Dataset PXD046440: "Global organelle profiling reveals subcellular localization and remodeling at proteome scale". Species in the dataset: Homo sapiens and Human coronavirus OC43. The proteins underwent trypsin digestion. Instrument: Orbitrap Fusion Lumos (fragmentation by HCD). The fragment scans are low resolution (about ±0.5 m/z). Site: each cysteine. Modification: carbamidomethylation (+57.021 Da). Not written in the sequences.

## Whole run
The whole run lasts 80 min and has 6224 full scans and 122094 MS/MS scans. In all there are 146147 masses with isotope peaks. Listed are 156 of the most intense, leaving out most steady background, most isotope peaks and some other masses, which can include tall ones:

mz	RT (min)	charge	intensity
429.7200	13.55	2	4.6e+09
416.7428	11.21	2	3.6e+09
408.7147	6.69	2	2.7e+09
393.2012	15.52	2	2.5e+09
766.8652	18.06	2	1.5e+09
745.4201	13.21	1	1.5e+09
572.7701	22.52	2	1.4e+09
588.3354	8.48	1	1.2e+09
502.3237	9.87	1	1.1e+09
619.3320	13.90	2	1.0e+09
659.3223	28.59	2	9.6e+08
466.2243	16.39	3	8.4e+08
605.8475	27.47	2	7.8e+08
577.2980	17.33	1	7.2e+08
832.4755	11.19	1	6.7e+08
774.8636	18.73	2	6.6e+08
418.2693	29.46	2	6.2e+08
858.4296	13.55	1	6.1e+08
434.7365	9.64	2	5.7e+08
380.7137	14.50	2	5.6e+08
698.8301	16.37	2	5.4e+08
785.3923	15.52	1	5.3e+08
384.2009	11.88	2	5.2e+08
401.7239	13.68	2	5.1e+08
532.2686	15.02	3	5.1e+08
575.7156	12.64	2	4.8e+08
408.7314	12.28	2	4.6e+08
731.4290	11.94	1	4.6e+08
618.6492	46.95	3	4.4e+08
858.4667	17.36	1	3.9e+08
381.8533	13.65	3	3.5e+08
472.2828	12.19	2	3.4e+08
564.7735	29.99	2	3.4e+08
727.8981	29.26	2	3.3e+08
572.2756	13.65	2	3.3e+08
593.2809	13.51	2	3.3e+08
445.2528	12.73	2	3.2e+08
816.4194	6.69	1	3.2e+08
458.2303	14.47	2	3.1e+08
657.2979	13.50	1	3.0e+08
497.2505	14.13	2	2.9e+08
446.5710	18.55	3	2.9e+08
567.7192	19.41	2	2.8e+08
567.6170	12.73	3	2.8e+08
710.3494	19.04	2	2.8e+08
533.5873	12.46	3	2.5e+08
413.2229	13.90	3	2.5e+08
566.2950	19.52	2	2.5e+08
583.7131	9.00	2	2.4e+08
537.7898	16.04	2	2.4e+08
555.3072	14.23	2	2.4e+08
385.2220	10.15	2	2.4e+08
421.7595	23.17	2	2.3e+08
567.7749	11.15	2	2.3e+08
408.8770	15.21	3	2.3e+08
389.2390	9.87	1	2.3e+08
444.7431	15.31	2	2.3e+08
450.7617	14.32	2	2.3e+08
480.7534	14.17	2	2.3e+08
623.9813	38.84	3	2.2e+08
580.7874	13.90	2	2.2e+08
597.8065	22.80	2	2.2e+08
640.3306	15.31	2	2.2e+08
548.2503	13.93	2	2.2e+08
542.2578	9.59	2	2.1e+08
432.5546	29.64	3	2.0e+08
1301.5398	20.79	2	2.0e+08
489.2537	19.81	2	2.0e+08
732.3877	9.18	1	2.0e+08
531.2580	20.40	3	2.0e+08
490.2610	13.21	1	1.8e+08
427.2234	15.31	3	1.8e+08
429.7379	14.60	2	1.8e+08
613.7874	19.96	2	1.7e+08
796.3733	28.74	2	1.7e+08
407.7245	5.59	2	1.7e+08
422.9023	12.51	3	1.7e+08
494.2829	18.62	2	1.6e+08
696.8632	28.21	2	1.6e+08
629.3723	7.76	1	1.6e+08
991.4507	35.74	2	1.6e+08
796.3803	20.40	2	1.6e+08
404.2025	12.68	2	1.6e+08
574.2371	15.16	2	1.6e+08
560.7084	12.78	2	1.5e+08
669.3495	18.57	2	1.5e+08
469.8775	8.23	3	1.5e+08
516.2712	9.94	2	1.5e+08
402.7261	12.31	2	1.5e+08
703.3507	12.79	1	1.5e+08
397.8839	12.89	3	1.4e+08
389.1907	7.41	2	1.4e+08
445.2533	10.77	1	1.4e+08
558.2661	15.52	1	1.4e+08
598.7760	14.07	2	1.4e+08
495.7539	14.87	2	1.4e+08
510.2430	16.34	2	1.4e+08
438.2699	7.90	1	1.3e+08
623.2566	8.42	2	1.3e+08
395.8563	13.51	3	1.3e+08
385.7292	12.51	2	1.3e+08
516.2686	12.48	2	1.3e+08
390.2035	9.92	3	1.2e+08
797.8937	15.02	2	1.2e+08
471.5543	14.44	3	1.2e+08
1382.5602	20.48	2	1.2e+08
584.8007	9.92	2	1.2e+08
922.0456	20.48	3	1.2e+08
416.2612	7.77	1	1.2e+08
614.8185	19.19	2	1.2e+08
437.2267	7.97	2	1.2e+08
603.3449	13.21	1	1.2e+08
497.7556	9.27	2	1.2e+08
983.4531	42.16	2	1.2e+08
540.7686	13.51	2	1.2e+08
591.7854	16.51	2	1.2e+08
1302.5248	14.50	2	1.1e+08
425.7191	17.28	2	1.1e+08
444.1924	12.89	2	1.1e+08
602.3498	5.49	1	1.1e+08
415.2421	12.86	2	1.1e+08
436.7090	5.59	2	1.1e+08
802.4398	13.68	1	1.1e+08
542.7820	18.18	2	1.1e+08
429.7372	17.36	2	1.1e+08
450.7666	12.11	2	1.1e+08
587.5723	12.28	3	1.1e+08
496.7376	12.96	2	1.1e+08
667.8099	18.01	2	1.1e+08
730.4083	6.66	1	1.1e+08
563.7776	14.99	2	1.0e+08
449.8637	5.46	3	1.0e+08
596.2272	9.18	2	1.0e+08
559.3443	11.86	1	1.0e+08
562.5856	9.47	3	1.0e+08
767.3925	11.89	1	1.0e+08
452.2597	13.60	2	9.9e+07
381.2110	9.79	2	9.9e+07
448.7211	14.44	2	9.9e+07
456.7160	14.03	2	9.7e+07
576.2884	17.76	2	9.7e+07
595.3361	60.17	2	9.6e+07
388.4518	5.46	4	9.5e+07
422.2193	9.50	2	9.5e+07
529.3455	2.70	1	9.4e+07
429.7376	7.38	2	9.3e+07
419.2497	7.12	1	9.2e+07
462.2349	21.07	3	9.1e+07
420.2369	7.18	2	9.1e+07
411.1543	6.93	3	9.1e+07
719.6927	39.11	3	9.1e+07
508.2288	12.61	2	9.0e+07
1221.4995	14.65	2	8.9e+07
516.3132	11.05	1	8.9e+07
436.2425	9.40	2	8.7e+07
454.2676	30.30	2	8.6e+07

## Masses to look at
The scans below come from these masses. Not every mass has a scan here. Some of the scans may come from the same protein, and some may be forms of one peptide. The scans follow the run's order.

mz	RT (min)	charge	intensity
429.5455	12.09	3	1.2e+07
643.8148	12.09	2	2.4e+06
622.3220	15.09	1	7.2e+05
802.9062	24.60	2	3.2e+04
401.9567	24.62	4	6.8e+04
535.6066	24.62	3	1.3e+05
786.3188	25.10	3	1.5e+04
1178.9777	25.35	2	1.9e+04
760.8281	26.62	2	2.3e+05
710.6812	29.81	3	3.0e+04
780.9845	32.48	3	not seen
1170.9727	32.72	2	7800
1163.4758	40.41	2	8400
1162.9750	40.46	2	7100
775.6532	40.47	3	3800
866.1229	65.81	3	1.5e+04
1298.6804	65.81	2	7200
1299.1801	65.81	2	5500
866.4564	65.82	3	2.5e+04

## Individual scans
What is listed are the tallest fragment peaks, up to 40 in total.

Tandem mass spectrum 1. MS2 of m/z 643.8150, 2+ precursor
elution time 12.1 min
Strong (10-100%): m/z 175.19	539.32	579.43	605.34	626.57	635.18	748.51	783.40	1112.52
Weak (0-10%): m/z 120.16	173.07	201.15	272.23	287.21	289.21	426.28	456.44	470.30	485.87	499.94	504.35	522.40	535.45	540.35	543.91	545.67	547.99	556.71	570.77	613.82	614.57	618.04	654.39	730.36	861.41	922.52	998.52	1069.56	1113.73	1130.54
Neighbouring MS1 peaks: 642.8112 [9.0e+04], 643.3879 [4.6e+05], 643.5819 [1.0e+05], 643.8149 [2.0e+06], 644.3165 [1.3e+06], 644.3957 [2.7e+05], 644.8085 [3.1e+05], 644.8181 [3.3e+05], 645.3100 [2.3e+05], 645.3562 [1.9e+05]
Best hit: EAFREDLHNR 0.99
Source protein: Poly [ADP-ribose] polymerase 2 (PARP2, Q9UGN5)
Ion assignments:
imm F: 120.16
a2: 173.07
y1: 175.19
b2: 201.15
y2-NH3: 272.23
y2: 289.21
y3: 426.28
y7++: 470.30
b4: 504.35
y4-NH3: 522.40
y4: 539.32
y4 M+1: 540.35
y8++: 543.91
y9++: 579.43
a5: 605.34
parent-H2O++: 635.18
y5: 654.39
b6-H2O: 730.36
b6: 748.51
y6: 783.40
b7: 861.41
y7-NH3: 922.52
b8: 998.52
y8-NH3: 1069.56
b9: 1112.52

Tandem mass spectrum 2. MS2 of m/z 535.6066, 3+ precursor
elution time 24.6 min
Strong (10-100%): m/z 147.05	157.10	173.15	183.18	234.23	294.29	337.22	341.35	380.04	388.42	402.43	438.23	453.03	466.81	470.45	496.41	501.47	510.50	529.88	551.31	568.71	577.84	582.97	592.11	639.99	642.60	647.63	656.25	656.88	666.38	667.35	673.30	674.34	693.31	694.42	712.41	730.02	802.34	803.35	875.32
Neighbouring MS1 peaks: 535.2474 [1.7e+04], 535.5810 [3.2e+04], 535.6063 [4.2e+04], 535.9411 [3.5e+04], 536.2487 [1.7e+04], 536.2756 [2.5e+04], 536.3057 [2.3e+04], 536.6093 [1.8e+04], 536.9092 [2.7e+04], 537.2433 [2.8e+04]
Best hit: ALRPLDHESYEFK 0.99
Source protein: Poly [ADP-ribose] polymerase 2 (PARP2, Q9UGN5)
Ion assignments:
y1: 147.05
a2: 157.10
y2: 294.29
y5++: 337.22
b3: 341.35
b7++: 402.43
b4: 438.23
b8++: 466.81
y7++: 470.45
b9-H2O++: 501.47
b9++: 510.50
parent-H2O+++: 529.88
b5: 551.31
b10-H2O++: 582.97
b10++: 592.11
b11++ or y5-NH3: 656.25
b6: 666.38
b6 M+1: 667.35
y5: 673.30
y5 M+1: 674.34
b12++: 730.02
y6: 802.34

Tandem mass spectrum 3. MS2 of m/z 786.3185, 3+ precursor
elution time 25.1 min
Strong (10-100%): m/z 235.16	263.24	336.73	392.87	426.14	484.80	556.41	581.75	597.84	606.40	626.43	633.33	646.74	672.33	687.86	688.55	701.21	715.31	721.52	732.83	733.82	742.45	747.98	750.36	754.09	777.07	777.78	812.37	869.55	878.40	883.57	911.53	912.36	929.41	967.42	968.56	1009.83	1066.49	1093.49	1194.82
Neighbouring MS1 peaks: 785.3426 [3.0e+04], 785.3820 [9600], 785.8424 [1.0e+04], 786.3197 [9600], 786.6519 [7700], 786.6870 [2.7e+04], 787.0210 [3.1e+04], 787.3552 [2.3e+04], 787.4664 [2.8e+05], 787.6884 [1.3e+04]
Best hit: YDM(ox)LQM(ox)DYATNTQDEEETK 0.90
Source protein: Poly [ADP-ribose] polymerase 2 (PARP2, Q9UGN5)
Ion assignments:
b3: 426.14
y10++: 597.84
y11++: 633.33
y12++: 715.31
y6: 750.36
y7: 878.40
b7: 929.41
y9: 1093.49

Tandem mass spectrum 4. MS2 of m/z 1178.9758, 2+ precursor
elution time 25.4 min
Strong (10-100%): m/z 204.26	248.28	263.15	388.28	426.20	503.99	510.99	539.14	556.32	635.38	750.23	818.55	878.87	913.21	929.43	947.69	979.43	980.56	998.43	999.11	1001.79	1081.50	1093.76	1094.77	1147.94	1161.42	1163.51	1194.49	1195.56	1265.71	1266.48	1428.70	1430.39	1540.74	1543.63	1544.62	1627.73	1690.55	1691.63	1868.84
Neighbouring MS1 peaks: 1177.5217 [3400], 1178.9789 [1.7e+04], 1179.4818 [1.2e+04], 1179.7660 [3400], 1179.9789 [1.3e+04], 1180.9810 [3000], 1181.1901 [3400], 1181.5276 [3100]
The same neutral mass as scan 3, at another charge and at about the same time. Recurring here: scan 3's b3, b7, y6 and y9.
Best hit: YDM(ox)LQM(ox)DYATNTQDEEETK 0.99
Source protein: Poly [ADP-ribose] polymerase 2 (PARP2, Q9UGN5)
Ion assignments:
y2: 248.28
b3: 426.20
b4: 539.14
y5: 635.38
y6: 750.23
b7: 929.43
y8: 979.43
y9: 1093.76
y9 M+1: 1094.77
b9: 1163.51
y10: 1194.49
y11: 1265.71
y12: 1428.70
y13: 1543.63
y14: 1690.55

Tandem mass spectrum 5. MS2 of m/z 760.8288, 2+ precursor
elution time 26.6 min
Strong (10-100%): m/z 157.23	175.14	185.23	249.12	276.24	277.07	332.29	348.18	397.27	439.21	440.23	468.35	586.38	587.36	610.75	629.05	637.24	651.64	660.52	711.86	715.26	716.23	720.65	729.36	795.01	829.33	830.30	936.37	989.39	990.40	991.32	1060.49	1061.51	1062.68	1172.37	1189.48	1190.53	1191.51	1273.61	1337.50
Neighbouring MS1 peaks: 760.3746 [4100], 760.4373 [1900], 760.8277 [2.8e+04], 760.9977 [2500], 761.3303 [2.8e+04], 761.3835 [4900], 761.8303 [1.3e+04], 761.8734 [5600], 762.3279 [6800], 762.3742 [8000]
Best hit: ALM(ox)EACNEFYTR 0.99
Source protein: Poly [ADP-ribose] polymerase 2 (PARP2, Q9UGN5)
Ion assignments:
a2: 157.23
y1: 175.14
b2: 185.23
y2: 276.24
b3: 332.29
y3: 439.21
y4: 586.38
y4 M+1: 587.36
y5: 715.26
y6: 829.33
y7: 989.39
y8: 1060.49
y9: 1189.48

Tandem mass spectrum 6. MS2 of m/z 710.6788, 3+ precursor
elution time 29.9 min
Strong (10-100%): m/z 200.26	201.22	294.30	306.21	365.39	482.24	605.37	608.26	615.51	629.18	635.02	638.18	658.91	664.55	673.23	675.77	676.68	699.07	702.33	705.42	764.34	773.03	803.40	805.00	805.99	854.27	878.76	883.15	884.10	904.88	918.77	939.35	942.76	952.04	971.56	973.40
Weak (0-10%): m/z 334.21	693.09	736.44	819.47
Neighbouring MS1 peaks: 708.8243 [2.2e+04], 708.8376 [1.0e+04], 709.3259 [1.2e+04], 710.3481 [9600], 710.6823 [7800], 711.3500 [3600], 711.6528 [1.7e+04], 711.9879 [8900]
Best hit: NLHCALR(cit)PLDHESYEFK 0.45; NLHCALRPLDHESYEFK as its M+1 isotope 0.25; another sequence or form 0.30
A deamidated peptide is hard to tell from a heavier isotope of the unmodified one.
Source protein: Poly [ADP-ribose] polymerase 2 (PARP2, Q9UGN5), if the peptide is right
Ion assignments under the best match:
a2: 200.26
y2: 294.30
b3: 365.39
b8++: 482.24
y15+++: 635.02
y5: 673.23
b13++: 773.03
y13++: 803.40
y14++: 883.15
y7: 939.35
y15++: 952.04

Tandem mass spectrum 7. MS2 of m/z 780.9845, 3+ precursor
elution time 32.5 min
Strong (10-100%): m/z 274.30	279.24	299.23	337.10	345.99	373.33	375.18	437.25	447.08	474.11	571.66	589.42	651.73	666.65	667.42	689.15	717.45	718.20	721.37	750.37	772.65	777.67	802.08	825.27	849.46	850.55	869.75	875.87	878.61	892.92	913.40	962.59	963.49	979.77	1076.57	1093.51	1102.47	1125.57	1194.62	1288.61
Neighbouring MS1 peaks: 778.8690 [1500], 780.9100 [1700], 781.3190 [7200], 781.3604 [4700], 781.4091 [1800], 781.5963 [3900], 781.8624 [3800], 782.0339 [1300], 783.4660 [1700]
Relative to scan 3, the neutral mass is about 16.00 Da lighter. The peaks in common include scan 3's y6, y7 and y9. Moved by the same mass: that scan's b7 to 913.40.
Best hit: YDM(ox)LQMDYATNTQDEEETK 0.70; YDMLQM(ox)DYATNTQDEEETK 0.25
Too few site-determining ions to place the modification firmly.
Source protein: Poly [ADP-ribose] polymerase 2 (PARP2, Q9UGN5)
Ion assignments under the best match:
b2: 279.24
y6: 750.37
y13++: 772.65
y7: 878.61
b7: 913.40
y8-NH3: 962.59
y8-NH3 M+1: 963.49
y8: 979.77
b8: 1076.57
y9: 1093.51
y10: 1194.62

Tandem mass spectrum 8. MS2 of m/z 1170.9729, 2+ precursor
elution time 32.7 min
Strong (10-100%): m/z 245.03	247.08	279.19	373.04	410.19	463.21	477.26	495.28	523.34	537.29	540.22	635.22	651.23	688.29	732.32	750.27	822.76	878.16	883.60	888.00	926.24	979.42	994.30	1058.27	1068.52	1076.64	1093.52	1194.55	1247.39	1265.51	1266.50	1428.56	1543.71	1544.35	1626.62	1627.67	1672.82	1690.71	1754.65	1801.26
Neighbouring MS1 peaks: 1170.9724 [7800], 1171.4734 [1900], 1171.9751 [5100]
Relative to scan 3, the neutral mass is about 16.00 Da lighter. The peaks in common include scan 3's y6, y7 and y9. Shifted by that mass: scan 3's b3 to 410.19.
Best hit: YDMLQM(ox)DYATNTQDEEETK 0.99
Source protein: Poly [ADP-ribose] polymerase 2 (PARP2, Q9UGN5)
Ion assignments:
b2: 279.19
b3: 410.19
a4: 495.28
b4: 523.34
y5: 635.22
b5: 651.23
y6-H2O: 732.32
y6: 750.27
y7: 878.16
y8: 979.42
b8-H2O: 1058.27
b8 or y9-NH3: 1076.64
y9: 1093.52
y10: 1194.55
y11: 1265.51
y11 M+1: 1266.50
y12: 1428.56
y13: 1543.71
y14-H2O: 1672.82
y14: 1690.71

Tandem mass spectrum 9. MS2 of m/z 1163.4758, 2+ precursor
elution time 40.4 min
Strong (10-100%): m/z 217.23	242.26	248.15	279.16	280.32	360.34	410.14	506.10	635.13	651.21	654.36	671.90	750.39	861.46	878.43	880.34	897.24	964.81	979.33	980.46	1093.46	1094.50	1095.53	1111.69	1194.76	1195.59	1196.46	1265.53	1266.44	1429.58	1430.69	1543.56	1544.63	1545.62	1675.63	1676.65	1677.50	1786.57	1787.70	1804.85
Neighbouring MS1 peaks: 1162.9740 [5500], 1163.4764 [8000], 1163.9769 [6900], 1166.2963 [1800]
Compared with scan 8, this peptide measures about 14.99 Da lighter. Recurring here: scan 8's b2, b3, b5, y5, y6, y7 and y8. Shifted by that mass: that scan's y14 to 1675.63.
Best hit: YDMLQMDYATN(deam)TQDEEETK 0.90; YDMLQMDYATNTQ(deam)DEEETK 0.05
Too few site-determining ions to place the modification firmly.
Source protein: Poly [ADP-ribose] polymerase 2 (PARP2, Q9UGN5)
Ion assignments under the best match:
y2: 248.15
b2: 279.16
b3: 410.14
y4: 506.10
y5: 635.13
b5: 651.21
y6: 750.39
y7: 878.43
b7-NH3: 880.34
b7: 897.24
y8: 979.33
y10: 1195.59
y10 M+1: 1196.46
y11: 1266.44
y12: 1429.58
y12 M+1: 1430.69
y13: 1544.63
y13 M+1: 1545.62
y14: 1675.63
y14 M+1: 1676.65

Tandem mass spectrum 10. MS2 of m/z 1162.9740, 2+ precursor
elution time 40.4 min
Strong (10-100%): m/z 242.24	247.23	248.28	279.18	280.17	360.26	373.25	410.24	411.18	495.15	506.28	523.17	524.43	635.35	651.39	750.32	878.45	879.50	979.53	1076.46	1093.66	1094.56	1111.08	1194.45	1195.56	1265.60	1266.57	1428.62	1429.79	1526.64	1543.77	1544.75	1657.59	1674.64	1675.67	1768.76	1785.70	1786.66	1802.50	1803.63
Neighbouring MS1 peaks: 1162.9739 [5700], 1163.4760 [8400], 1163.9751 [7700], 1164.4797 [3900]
Relative to scan 9, the neutral mass is about 1.00 Da lighter. Recurring here: that scan's b3, b5, y2, y4, y5, y6, y7 and y8.
Best hit: YDMLQMDYATNTQDEEETK 0.99
Source protein: Poly [ADP-ribose] polymerase 2 (PARP2, Q9UGN5)
Ion assignments:
y2: 248.28
b2: 279.18
y3-NH3: 360.26
b3: 410.24
b3 M+1: 411.18
a4: 495.15
y4: 506.28
b4: 523.17
y5: 635.35
b5: 651.39
y6: 750.32
y7: 878.45
b7-H2O: 879.50
y8: 979.53
y9-NH3: 1076.46
y9: 1093.66
y9 M+1: 1094.56
y10: 1194.45
y11: 1265.60
y12: 1428.62
y13-NH3: 1526.64
y13: 1543.77
y14-NH3: 1657.59
y14: 1674.64
y14 M+1: 1675.67
y15-NH3: 1785.70
y15 or b15-NH3: 1802.50

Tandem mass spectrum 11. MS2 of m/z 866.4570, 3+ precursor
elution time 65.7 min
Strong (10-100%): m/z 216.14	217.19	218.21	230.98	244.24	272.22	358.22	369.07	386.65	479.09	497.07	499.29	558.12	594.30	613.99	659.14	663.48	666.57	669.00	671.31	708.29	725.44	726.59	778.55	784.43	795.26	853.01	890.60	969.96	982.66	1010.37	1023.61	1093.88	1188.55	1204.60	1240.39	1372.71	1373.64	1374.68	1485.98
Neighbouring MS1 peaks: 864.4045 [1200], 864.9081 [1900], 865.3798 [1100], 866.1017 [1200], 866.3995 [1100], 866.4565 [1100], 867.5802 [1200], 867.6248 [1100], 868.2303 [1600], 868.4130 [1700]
Best hit: NTGLLLLSEVALGQCNELLEANPK as its M+1 isotope 0.75; NTGLLLLSEVALGQCN(deam)ELLEANPK 0.10; another sequence or form 0.15
Source protein: Poly [ADP-ribose] polymerase 2 (PARP2, Q9UGN5)
Ion assignments under the best match:
b2: 216.14
y2: 244.24
y3: 358.22
b5: 499.29
y10++ or b6-H2O: 594.30
y6: 671.31
b7: 725.44
y7: 784.43
b10-NH3: 1023.61
y12: 1372.71
y12 M+1: 1373.64

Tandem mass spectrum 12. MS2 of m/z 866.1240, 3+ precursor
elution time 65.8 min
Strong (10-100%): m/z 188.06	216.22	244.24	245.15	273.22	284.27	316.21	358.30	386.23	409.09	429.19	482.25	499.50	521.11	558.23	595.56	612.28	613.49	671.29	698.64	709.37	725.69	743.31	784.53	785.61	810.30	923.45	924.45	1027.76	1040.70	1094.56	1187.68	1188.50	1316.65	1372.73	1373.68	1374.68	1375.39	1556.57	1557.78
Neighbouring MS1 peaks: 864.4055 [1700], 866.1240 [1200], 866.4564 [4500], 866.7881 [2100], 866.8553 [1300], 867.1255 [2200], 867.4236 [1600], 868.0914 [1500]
Best hit: NTGLLLLSEVALGQCNELLEANPK 0.99
Source protein: Poly [ADP-ribose] polymerase 2 (PARP2, Q9UGN5)
Ion assignments:
a2: 188.06
b2: 216.22
y2: 244.24
b3: 273.22
y3: 358.30
b4: 386.23
y4: 429.19
b5: 499.50
y5: 558.23
b6: 612.28
y6: 671.29
b7: 725.69
y13++: 743.31
y7: 784.53
y9: 1027.76
b10: 1040.70
y10: 1187.68
y10 M+1: 1188.50
y12: 1372.73
y12 M+1: 1373.68
y14: 1556.57

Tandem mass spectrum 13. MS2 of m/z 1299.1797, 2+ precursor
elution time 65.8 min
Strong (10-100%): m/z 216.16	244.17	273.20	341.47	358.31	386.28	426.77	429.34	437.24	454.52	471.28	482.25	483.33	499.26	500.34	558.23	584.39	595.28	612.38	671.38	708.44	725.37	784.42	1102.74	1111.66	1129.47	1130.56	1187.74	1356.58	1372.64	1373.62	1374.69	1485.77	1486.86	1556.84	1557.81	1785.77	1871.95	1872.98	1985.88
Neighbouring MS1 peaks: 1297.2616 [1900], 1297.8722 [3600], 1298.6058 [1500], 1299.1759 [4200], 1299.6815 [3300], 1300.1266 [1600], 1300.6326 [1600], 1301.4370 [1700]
Relative to scan 12, the neutral mass is about 0.99 Da heavier. Shared peaks include that scan's b7, y2, y3, y4, y5, y6, y7 and y10.
Best hit: NTGLLLLSEVALGQ(deam)CNELLEANPK 0.95
Source protein: Poly [ADP-ribose] polymerase 2 (PARP2, Q9UGN5)
Ion assignments:
b2: 216.16
y2: 244.17
b3: 273.20
y3: 358.31
b4: 386.28
y4: 429.34
a5: 471.28
b5-NH3: 482.25
b5: 499.26
b5 M+1: 500.34
y5: 558.23
a6: 584.39
b6: 612.38
y6: 671.38
b7-NH3: 708.44
b7: 725.37
y7: 784.42
b11: 1111.66
y10: 1187.74
y12-NH3: 1356.58
y12: 1373.62
y12 M+1: 1374.69
y13: 1486.86
y14: 1557.81
y16: 1785.77
y17: 1872.98
y18: 1985.88

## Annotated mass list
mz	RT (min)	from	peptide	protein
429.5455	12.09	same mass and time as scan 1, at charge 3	EAFREDLHNR	PARP2
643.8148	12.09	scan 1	EAFREDLHNR	PARP2
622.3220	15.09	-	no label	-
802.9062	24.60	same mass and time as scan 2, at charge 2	ALRPLDHESYEFK	PARP2
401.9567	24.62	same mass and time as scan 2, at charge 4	ALRPLDHESYEFK	PARP2
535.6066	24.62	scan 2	ALRPLDHESYEFK	PARP2
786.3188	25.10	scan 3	YDM(ox)LQM(ox)DYATNTQDEEETK	PARP2
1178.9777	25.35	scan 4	YDM(ox)LQM(ox)DYATNTQDEEETK	PARP2
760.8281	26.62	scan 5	ALM(ox)EACNEFYTR	PARP2
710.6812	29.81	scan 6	NLHCALR(cit)PLDHESYEFK (only a guess)	PARP2, if the peptide is right
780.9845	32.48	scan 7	YDM(ox)LQMDYATNTQDEEETK (site uncertain)	PARP2
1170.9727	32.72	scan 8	YDMLQM(ox)DYATNTQDEEETK	PARP2
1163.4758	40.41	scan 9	YDMLQMDYATN(deam)TQDEEETK (site uncertain)	PARP2
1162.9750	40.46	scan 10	YDMLQMDYATNTQDEEETK	PARP2
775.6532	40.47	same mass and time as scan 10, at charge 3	YDMLQMDYATNTQDEEETK	PARP2
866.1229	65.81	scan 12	NTGLLLLSEVALGQCNELLEANPK	PARP2
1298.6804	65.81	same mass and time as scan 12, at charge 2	NTGLLLLSEVALGQCNELLEANPK	PARP2
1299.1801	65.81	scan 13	NTGLLLLSEVALGQ(deam)CNELLEANPK	PARP2
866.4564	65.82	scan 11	NTGLLLLSEVALGQCNELLEANPK as its M+1 isotope (modification uncertain)	PARP2

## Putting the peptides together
- Scans 1, 2, 3, 4, 5, 7, 8, 9, 10, 11, 12 and 13: 5 peptides of Poly [ADP-ribose] polymerase 2 (PARP2, Q9UGN5). These scans cover residues 201-219, 297-308, 368-380, 414-423 and 481-504 of its 583 residues. Scan 6 may belong here too.